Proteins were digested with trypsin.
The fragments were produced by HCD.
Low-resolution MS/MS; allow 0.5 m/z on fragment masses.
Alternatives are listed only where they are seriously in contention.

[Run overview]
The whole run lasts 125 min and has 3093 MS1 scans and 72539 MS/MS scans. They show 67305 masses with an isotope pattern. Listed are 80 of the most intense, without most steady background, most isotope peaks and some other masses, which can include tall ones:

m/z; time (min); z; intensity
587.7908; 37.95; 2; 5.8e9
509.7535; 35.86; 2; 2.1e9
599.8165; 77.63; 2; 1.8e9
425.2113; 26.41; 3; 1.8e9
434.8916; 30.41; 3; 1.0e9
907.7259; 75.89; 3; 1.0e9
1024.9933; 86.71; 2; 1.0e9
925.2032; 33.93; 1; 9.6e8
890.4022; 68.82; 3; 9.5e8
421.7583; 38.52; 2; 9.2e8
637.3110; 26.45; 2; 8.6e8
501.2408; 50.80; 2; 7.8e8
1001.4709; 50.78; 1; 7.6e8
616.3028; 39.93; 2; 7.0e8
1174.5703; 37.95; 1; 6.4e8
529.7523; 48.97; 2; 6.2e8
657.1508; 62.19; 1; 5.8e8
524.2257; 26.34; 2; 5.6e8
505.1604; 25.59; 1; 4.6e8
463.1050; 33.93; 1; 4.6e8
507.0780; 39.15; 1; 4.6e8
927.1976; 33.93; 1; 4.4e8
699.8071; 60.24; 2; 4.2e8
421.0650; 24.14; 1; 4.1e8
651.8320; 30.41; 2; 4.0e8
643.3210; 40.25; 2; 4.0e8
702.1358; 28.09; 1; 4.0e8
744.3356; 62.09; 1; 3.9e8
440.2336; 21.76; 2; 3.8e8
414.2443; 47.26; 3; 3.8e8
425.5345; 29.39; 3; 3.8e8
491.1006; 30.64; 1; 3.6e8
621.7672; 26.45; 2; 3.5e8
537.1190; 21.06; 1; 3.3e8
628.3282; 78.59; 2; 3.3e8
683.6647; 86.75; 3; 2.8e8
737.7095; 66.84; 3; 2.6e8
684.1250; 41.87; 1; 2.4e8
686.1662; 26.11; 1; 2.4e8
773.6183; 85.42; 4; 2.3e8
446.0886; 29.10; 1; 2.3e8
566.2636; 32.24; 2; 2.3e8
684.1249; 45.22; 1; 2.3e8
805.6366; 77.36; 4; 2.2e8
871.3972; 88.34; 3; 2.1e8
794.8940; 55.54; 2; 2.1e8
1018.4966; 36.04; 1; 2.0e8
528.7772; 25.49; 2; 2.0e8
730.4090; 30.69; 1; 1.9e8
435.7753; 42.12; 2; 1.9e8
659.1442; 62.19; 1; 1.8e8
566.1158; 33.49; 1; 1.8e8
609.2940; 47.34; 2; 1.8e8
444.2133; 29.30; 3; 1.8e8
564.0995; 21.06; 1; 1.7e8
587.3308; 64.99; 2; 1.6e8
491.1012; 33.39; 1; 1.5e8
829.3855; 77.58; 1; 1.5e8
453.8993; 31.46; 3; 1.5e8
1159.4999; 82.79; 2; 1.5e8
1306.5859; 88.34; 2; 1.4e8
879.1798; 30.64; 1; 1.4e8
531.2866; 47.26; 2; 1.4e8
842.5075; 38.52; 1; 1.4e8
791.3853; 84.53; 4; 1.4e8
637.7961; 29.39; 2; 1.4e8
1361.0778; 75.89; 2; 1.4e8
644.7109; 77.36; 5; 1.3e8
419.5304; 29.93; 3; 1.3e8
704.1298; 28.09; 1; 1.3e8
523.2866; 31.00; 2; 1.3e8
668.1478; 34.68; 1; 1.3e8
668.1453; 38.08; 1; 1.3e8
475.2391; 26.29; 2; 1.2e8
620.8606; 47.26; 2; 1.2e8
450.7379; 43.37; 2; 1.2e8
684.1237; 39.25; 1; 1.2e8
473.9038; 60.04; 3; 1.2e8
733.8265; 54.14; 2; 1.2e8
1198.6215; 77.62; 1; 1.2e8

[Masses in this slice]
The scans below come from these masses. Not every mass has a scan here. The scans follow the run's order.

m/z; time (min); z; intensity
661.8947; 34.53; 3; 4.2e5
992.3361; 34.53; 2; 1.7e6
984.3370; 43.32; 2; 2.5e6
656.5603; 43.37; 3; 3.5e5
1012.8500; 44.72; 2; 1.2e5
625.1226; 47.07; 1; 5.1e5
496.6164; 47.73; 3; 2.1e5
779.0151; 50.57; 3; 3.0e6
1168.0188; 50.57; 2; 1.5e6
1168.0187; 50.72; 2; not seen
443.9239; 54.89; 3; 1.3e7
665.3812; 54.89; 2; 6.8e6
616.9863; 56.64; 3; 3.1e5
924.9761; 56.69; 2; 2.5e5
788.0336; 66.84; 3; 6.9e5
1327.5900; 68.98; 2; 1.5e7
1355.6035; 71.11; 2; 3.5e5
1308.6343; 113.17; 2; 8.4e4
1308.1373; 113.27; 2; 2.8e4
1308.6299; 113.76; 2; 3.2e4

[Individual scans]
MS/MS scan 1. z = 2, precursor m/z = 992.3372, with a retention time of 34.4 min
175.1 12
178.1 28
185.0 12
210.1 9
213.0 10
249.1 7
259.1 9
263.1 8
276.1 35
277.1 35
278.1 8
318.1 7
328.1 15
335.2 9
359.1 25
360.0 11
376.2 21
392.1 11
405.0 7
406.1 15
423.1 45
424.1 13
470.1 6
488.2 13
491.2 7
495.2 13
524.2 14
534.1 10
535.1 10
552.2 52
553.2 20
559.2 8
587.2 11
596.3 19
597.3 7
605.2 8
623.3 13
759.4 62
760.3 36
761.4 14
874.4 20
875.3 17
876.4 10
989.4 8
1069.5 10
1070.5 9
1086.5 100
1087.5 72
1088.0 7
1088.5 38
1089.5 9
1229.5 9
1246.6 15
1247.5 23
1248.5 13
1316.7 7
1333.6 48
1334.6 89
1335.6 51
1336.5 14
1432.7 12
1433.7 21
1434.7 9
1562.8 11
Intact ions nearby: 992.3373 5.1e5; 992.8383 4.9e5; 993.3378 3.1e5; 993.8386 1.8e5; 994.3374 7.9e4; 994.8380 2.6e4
ID: C(cam)DM(ox)EVSC(cam)PDDYTC(cam)C(cam)R
Confidence in the match: confident, 99%
Marked peaks:
175.1	y1
259.1	b2-17
276.1	b2
318.1	y2-17
335.2	y2
406.1	b3-17
423.1	b3
424.1	b3 13C
495.2	y3
524.2	a4
552.2	b4
553.2	b4 13C
596.3	y4
597.3	y4 13C
623.3	a5
759.4	y5
760.3	y5 13C
874.4	y6
989.4	y7
1069.5	y8-17
1086.5	y8
1087.5	y8 13C
1229.5	y9-17
1246.6	y9
1316.7	y10-17
1333.6	y10
1432.7	y11

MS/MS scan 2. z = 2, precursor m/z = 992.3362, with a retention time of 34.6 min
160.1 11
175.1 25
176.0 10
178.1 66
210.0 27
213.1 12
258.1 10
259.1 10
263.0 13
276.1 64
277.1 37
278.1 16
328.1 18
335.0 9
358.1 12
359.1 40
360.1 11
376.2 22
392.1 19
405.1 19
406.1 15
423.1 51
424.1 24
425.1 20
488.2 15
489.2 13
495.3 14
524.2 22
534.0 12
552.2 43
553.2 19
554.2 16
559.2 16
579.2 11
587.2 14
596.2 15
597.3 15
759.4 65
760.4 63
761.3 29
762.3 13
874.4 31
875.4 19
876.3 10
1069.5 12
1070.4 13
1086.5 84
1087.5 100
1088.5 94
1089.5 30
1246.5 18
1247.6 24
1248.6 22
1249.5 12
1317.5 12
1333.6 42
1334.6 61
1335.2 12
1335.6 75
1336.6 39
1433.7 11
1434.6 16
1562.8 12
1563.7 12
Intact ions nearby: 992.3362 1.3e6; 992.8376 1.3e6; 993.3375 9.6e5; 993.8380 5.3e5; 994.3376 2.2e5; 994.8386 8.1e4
The same precursor as scan 1 and at about the same time. The peaks in common include that scan's y1, y3, y4, y5, y6, y8, y9 and y10.
ID: C(cam)DM(ox)EVSC(cam)PDDYTC(cam)C(cam)R
Confidence in the match: confident, 99%
Marked peaks:
175.1	y1
258.1	b2-18
276.1	b2
405.1	b3-18
423.1	b3
495.3	y3
524.2	a4
552.2	b4
553.2	b4 13C
579.2	y4-17
596.2	y4
759.4	y5
874.4	y6
875.4	y6 13C
1086.5	y8
1246.5	y9
1333.6	y10

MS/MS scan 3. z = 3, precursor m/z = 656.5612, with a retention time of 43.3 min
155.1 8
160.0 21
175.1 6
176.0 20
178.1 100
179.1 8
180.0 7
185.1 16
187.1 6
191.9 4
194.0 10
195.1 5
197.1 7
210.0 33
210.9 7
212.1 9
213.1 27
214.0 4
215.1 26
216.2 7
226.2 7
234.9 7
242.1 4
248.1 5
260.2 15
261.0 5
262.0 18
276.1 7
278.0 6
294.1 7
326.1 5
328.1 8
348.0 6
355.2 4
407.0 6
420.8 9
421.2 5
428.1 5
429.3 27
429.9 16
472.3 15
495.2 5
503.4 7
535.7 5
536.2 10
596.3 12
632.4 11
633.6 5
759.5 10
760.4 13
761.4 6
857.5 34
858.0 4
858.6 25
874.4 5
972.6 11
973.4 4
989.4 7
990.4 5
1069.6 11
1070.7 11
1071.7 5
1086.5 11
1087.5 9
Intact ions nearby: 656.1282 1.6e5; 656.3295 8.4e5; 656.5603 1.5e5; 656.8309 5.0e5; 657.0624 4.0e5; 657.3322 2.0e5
Relative to scan 2, the neutral mass is about 16.00 Da lighter. The peaks in common include that scan's b2, y1, y4, y5, y6 and y8. Shifted by that mass: scan 2's b4 to 536.2.
ID: C(cam)DMEVSC(cam)PDDYTC(cam)C(cam)R
Confidence in the match: confident, 99%
Marked peaks:
175.1	y1
276.1	b2
536.2	b4
596.3	y4
759.5	y5
857.5	y6-17
874.4	y6
989.4	y7
990.4	y7 13C
1086.5	y8
1087.5	y8 13C

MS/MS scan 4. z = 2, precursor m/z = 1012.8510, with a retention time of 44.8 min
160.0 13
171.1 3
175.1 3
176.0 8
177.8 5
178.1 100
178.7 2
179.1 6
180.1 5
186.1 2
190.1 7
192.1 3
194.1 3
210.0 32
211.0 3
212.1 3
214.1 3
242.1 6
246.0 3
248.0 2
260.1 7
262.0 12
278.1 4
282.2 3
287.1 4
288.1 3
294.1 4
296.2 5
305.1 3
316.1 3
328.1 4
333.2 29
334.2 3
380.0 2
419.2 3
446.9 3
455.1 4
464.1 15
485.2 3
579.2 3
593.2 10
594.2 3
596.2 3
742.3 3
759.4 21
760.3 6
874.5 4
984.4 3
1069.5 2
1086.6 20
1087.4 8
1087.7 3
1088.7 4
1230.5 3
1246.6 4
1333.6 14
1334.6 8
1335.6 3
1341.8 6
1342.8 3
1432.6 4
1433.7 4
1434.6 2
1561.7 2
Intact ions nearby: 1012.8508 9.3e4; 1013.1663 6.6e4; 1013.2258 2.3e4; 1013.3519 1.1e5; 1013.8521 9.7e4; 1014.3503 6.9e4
Compared with scan 3, the neutral mass is about 57.03 Da heavier. The peaks in common include that scan's y1, y4, y5, y6 and y8. Moved by the same mass: that scan's b2 to 333.2, b4 to 593.2.
ID: (cam)-C(cam)DMEVSC(cam)PDDYTC(cam)C(cam)R
Confidence in the match: likely, 70%
Marked peaks:
175.1	y1
190.1	a1
305.1	a2
333.2	b2
464.1	b3
579.2	y4-17
593.2	b4
594.2	b4 13C
596.2	y4
742.3	y5-17
759.4	y5
760.3	y5 13C
874.5	y6
1069.5	y8-17
1086.6	y8
1087.4	y8 13C
1246.6	y9
1333.6	y10
1334.6	y10 13C
1432.6	y11
1433.7	y11 13C
1561.7	y12

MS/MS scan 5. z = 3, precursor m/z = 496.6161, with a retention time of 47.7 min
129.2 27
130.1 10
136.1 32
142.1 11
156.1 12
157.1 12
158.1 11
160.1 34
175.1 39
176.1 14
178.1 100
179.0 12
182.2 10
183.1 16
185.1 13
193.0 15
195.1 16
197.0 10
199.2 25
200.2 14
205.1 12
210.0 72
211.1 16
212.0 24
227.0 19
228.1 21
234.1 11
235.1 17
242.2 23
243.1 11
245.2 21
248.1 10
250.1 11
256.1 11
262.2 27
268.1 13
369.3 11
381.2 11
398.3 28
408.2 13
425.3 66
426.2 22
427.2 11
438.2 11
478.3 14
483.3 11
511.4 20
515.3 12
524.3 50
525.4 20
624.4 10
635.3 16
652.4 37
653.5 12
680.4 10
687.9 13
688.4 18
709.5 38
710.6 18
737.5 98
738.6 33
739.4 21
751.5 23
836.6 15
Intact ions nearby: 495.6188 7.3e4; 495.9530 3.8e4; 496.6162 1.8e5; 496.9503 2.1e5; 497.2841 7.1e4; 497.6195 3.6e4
ID: IQRIPEVQVYSR
Confidence in the match: confident, 99%
Marked peaks:
136.1	imm(Y)
157.1	y1-18
175.1	y1
242.2	b2
245.2	y2-17
262.2	y2
369.3	b6^2+
398.3	b3
408.2	y3-17
425.3	y3
426.2	y3 13C
511.4	b4
524.3	y4
525.4	y4 13C
635.3	y5-17
652.4	y5
653.5	y5 13C
688.4	y11^2+
737.5	b6
738.6	b6 13C
751.5	y6

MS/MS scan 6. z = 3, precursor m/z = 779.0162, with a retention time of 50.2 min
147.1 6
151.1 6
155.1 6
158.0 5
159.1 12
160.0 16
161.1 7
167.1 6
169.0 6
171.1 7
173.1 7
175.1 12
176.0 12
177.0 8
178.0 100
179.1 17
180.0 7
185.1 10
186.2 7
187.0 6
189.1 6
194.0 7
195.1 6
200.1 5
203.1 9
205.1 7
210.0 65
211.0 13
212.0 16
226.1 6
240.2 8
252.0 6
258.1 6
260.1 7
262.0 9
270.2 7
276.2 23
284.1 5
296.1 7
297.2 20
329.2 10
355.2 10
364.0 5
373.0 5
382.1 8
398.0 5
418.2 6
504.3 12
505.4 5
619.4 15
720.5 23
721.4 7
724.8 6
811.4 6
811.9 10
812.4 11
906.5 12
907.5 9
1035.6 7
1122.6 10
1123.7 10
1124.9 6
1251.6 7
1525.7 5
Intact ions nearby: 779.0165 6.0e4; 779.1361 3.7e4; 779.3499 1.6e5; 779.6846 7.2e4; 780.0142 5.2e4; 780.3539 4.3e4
ID: SSTAAPAQPDGTESEWTDVETR
Confidence in the match: confident, 99%
Marked peaks:
147.1	a2
159.1	imm(W)
175.1	b2 or y1
203.1	y3^2+
210.0	b5^2+
276.2	y2 or b3
329.2	b4-18
418.2	b5
504.3	y4
505.4	y4 13C
619.4	y5
720.5	y6
721.4	y6 13C
906.5	y7
907.5	y7 13C
1035.6	y8
1122.6	y9
1251.6	y10

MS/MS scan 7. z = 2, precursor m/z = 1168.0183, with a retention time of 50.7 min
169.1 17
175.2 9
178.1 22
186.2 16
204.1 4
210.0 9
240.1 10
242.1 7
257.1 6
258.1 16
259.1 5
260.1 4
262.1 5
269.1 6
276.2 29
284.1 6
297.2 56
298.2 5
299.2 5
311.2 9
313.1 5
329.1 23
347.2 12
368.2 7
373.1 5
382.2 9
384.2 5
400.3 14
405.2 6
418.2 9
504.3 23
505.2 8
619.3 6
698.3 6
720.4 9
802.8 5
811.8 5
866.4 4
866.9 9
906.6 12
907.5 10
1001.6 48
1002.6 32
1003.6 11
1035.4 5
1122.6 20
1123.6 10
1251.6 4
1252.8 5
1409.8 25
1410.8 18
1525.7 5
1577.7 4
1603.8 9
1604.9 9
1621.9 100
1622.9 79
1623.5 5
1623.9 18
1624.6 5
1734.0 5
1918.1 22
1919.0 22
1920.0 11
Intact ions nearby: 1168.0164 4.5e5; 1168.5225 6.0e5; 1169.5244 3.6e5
The same neutral mass as scan 6, at another charge. Shared peaks include scan 6's b5, y4, y5, y6, y7, y8, y9 and y10.
ID: SSTAAPAQPDGTESEWTDVETR
Confidence in the match: confident, 99%
Marked peaks:
175.2	b2 or y1
258.1	b3-18
276.2	b3 or y2
329.1	b4-18
347.2	b4
400.3	b5-18
405.2	y3
418.2	b5
504.3	y4
505.2	y4 13C
619.3	y5
720.4	y6
866.4	y15-18^2+
906.6	y7
1035.4	y8
1122.6	y9
1123.6	y9 13C
1251.6	y10
1409.8	y12
1410.8	y12 13C
1603.8	y14-18
1604.9	y14-17
1621.9	y14
1622.9	y14 13C
1918.1	y17
1919.0	y17 13C

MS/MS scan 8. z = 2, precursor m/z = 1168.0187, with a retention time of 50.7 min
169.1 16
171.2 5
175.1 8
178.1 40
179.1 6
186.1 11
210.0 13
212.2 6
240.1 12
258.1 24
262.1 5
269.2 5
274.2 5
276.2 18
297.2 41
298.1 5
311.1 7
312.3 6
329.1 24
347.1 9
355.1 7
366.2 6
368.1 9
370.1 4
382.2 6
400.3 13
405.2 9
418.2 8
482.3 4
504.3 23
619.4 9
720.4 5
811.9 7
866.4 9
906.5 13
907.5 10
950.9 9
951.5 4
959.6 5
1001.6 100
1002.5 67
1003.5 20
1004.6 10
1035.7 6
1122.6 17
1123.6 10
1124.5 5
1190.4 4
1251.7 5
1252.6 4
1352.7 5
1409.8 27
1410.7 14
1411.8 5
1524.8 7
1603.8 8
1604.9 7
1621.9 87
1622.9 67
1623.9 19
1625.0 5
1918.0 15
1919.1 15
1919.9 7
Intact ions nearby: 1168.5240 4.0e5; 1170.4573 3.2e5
Same precursor as scan 7 and at about the same time. The peaks in common include scan 7's y6, y7, y8, y9, y10, y12, y14 and y17.
ID: SSTAAPAQPDGTESEWTDVETR
Confidence in the match: confident, 99%
Marked peaks:
175.1	b2 or y1
258.1	b3-18
276.2	b3 or y2
329.1	b4-18
347.1	b4
400.3	b5-18
405.2	y3
418.2	b5
504.3	y4
619.4	y5
720.4	y6
866.4	y15-18^2+
906.5	y7
959.6	y17^2+
1035.7	y8
1122.6	y9
1123.6	y9 13C
1251.7	y10
1252.6	y10 13C
1352.7	y11
1409.8	y12
1410.7	y12 13C
1524.8	y13
1603.8	y14-18
1621.9	y14
1622.9	y14 13C
1918.0	y17
1919.1	y17 13C

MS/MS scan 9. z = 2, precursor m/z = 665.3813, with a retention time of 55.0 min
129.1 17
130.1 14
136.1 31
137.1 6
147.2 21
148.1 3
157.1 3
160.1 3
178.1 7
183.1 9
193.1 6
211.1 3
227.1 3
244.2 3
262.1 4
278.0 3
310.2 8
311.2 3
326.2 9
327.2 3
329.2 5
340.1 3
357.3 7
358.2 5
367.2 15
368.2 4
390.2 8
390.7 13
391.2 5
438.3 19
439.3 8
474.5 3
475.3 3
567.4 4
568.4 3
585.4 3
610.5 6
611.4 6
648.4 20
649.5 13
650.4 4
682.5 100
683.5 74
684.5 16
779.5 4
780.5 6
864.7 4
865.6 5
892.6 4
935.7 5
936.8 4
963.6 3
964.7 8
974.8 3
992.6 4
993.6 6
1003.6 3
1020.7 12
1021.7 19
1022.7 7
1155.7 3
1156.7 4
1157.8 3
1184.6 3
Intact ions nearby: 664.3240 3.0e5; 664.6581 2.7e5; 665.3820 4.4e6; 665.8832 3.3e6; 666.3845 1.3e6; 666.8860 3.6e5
ID: RSIPLDPIAGYK
Confidence in the match: confident, 99%
Marked peaks:
129.1	a1 or y1-18
136.1	imm(Y)
147.2	y1
227.1	b2-17
244.2	b2
310.2	y2
329.2	a3
357.3	b3
367.2	y3
368.2	y3 13C
390.2	b7^2+
438.3	y4
439.3	y4 13C
567.4	b5
648.4	y6
682.5	b6
779.5	b7
892.6	b8
935.7	a9
963.6	b9
992.6	a10
1003.6	b10-17
1020.7	b10
1156.7	y11-17
1157.8	y11-17 13C

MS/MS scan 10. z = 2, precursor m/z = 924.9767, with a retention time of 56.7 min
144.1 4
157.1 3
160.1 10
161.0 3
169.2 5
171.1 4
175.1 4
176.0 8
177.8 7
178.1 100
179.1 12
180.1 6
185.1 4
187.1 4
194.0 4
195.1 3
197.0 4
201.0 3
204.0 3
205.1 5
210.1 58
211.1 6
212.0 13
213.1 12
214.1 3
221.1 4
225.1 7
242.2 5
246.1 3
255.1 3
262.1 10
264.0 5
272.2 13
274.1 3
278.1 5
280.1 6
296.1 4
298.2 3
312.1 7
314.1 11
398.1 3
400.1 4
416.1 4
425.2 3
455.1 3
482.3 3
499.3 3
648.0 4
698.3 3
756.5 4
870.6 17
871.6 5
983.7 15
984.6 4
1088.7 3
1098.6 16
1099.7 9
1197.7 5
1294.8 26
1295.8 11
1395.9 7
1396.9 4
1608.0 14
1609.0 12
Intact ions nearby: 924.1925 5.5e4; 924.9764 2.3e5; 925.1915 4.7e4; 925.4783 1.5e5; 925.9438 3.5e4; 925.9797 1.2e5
ID: LQPDTPVDINQENIPR
Confidence in the match: confident, 99%
Marked peaks:
175.1	y1
242.2	b2
272.2	y2
482.3	y4-17
499.3	y4
648.0	y11^2+
756.5	y6
870.6	y7
871.6	y7 13C
983.7	y8
984.6	y8 13C
1098.6	y9
1099.7	y9 13C
1197.7	y10
1294.8	y11
1295.8	y11 13C
1395.9	y12
1396.9	y12 13C
1608.0	y14
1609.0	y14 13C

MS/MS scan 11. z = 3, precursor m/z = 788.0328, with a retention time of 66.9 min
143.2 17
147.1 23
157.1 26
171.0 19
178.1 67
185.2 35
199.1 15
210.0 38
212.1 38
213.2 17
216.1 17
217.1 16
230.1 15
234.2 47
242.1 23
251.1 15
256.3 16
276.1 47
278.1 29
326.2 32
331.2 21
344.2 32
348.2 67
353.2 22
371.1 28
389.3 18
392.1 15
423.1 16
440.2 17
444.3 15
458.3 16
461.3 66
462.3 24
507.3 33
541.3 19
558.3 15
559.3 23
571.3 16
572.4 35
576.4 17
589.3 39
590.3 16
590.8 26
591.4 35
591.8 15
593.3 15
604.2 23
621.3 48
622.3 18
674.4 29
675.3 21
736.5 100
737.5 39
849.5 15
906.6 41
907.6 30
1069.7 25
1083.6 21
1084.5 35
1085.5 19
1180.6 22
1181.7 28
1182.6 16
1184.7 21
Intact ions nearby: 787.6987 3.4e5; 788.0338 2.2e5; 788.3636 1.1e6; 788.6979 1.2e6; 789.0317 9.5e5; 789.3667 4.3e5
ID: SEPNFSVAYANMC(cam)RC(cam)LMALK
Confidence in the match: possible, 60%
Marked peaks:
147.1	y1
199.1	b2-18
242.1	y2-18
331.2	y3
444.3	y4-18
558.3	b5-17 or y5-17
736.5	b13^2+
1180.6	b11

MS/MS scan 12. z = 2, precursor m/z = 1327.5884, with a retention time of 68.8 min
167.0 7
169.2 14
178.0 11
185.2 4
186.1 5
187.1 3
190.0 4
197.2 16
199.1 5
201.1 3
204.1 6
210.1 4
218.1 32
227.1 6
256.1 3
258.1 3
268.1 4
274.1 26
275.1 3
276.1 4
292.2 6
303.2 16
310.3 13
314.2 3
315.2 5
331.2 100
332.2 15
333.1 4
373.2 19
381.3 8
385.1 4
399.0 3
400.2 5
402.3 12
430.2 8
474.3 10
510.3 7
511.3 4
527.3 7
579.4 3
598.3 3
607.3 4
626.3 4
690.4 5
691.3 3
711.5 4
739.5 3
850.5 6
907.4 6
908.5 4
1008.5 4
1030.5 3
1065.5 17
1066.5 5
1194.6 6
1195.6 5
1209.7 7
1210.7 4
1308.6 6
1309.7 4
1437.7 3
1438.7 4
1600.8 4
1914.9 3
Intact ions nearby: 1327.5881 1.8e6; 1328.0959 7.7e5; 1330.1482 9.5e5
ID: C(cam)GLVPVLAENYENEGTGC(cam)TDTPEK with an M+1 precursor
Confidence in the match: likely, 75%
Alternatives: C(cam)GLVPVLAEN(deam)YENEGTGC(cam)TDTPEK (unlikely, 10%)
Marked peaks (first sequence):
190.0	a2
201.1	b2-17
218.1	b2
258.1	y2-18
276.1	y2
303.2	a3
331.2	b3
373.2	y3
402.3	a4
430.2	b4
474.3	y4
510.3	b5-17
527.3	b5
598.3	a6
626.3	b6
690.4	y6
711.5	a7
739.5	b7
850.5	y7
907.4	y8
908.5	y8 13C
1008.5	y9
1065.5	y10
1066.5	y10 13C
1194.6	y11
1195.6	y11 13C
1308.6	y12
1309.7	y12 13C
1437.7	y13
1600.8	y14
1914.9	y17

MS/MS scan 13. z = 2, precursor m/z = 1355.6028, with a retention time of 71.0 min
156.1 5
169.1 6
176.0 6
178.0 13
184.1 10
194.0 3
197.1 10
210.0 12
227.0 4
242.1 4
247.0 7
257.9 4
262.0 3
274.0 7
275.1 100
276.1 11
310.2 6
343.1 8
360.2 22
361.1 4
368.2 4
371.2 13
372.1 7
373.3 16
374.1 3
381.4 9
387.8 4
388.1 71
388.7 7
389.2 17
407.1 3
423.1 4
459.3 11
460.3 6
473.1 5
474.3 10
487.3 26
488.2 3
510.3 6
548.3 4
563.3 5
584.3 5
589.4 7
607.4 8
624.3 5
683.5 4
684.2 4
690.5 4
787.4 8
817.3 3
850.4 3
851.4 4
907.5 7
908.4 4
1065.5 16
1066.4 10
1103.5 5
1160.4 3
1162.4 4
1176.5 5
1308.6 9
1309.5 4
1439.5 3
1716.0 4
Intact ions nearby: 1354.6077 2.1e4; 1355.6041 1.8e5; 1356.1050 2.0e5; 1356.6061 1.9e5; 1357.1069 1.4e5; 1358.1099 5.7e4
ID: (cam)-C(cam)GLVPVLAENYENEGTGC(cam)TDTPEK
Confidence in the match: likely, 75%
Marked peaks:
247.0	a2
275.1	b2
360.2	a3
371.2	b3-17
373.3	y3
388.1	b3
459.3	a4
474.3	y4
487.3	b4
488.2	b4 13C
584.3	b5
589.4	y5
683.5	b6
690.5	y6
850.4	y7
907.5	y8
908.4	y8 13C
1065.5	y10
1066.4	y10 13C
1176.5	y11-18
1308.6	y12
1309.5	y12 13C

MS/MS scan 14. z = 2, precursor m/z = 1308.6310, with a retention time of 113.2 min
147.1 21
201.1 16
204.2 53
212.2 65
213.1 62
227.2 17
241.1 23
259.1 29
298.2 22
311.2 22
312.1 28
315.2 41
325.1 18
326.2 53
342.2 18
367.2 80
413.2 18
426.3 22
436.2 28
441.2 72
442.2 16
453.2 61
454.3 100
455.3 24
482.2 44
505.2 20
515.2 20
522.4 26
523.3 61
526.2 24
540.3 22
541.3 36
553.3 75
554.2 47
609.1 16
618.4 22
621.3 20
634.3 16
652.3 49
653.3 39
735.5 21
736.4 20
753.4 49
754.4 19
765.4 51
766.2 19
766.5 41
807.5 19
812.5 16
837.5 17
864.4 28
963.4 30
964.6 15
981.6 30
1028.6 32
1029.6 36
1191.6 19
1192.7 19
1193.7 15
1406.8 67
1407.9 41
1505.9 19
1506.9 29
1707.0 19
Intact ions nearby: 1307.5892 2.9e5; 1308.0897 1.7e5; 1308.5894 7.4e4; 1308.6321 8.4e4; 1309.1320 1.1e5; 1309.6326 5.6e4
ID: Q(deam)AEEPNLQSLVSQYFQTVADYGK
Confidence in the match: likely, 65%
Alternatives: QAEEPN(deam)LQSLVSQYFQTVADYGK (unlikely, 25%)
Marked peaks (first sequence):
147.1	y1
201.1	b2
204.2	y2
312.1	b3-18
367.2	y3
441.2	b4-18
482.2	y4
553.3	y5
634.3	y6-18
652.3	y6 or b6-18
753.4	y7
754.4	y7 13C
765.4	b7-18
864.4	y8-17
1028.6	y9
1191.6	y10
1406.8	y12
1407.9	y12 13C
1505.9	y13

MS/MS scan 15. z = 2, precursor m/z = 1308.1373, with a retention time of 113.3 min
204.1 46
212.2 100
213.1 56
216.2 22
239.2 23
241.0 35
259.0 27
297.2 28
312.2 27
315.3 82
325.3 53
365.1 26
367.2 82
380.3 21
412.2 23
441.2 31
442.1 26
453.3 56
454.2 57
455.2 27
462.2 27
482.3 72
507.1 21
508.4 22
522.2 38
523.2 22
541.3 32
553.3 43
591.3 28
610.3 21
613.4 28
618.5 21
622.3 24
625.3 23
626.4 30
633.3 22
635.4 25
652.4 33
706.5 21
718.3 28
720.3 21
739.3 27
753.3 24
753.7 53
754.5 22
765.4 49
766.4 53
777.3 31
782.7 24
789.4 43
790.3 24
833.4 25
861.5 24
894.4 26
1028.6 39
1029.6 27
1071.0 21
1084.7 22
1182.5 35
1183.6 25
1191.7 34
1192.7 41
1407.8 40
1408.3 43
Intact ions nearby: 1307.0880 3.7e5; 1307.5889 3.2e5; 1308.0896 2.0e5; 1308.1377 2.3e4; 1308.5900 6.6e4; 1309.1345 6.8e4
ID: QAEEPNLQSLVSQYFQTVADYGK
Confidence in the match: probable, 90%
Marked peaks:
204.1	y2
312.2	b3-17
367.2	y3
441.2	b4-17
482.3	y4
553.3	y5
652.4	y6
753.3	y7
753.7	y13^2+
765.4	b7-17
1028.6	y9
1029.6	y9 13C
1191.7	y10

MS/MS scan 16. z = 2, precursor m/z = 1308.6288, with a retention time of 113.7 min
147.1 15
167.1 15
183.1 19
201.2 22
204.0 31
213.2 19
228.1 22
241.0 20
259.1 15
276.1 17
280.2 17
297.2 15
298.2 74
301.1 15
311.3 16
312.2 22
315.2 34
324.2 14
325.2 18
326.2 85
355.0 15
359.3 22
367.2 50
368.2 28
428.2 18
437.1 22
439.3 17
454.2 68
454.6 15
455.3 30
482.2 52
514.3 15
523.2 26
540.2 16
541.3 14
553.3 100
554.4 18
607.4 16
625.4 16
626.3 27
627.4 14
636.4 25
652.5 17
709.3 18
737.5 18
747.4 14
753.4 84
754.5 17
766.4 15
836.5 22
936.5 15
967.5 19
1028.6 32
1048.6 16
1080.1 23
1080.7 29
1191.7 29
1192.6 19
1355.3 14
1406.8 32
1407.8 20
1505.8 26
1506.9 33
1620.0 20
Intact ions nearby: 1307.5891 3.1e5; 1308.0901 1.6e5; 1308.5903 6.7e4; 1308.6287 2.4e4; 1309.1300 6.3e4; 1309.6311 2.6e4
Compared with scan 15, the neutral mass is about 0.98 Da heavier. Recurring here: scan 15's y2, y3, y4, y5, y6, y7, y9 and y10.
ID: QAEEPN(deam)LQSLVSQYFQTVADYGK
Confidence in the match: possible, 55%
Alternatives: Q(deam)AEEPNLQSLVSQYFQTVADYGK (unlikely, 25%); QAEEPNLQSLVSQ(deam)YFQTVADYGK (unlikely, 10%); QAEEPNLQ(deam)SLVSQYFQTVADYGK (unlikely, 5%)
Marked peaks (first sequence):
147.1	y1
183.1	b2-17
204.0	y2
301.1	a3
311.3	b3-18
312.2	b3-17
367.2	y3
482.2	y4
553.3	y5
554.4	y5 13C
652.5	y6
753.4	y7
754.5	y7 13C
766.4	b7-17
1028.6	y9
1080.1	y19^2+
1191.7	y10
1406.8	y12
1505.8	y13

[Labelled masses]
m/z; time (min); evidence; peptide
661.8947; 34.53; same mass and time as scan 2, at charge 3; C(cam)DM(ox)EVSC(cam)PDDYTC(cam)C(cam)R
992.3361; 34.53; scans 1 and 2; C(cam)DM(ox)EVSC(cam)PDDYTC(cam)C(cam)R
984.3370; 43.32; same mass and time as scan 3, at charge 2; C(cam)DMEVSC(cam)PDDYTC(cam)C(cam)R
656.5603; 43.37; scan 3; C(cam)DMEVSC(cam)PDDYTC(cam)C(cam)R
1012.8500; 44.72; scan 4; (cam)-C(cam)DMEVSC(cam)PDDYTC(cam)C(cam)R (uncertain)
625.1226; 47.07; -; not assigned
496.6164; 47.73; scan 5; IQRIPEVQVYSR
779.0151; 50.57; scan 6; SSTAAPAQPDGTESEWTDVETR
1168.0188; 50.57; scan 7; SSTAAPAQPDGTESEWTDVETR
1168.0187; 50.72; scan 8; SSTAAPAQPDGTESEWTDVETR
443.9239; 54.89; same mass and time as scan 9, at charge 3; RSIPLDPIAGYK
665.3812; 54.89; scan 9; RSIPLDPIAGYK
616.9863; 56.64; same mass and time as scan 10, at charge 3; LQPDTPVDINQENIPR
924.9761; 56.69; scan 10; LQPDTPVDINQENIPR
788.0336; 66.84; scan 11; SEPNFSVAYANMC(cam)RC(cam)LMALK (uncertain)
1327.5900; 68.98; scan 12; C(cam)GLVPVLAENYENEGTGC(cam)TDTPEK with an M+1 precursor (uncertain)
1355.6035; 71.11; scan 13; (cam)-C(cam)GLVPVLAENYENEGTGC(cam)TDTPEK (uncertain)
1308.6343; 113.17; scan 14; Q(deam)AEEPNLQSLVSQYFQTVADYGK (site uncertain)
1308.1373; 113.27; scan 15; QAEEPNLQSLVSQYFQTVADYGK
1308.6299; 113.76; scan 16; QAEEPN(deam)LQSLVSQYFQTVADYGK (site uncertain)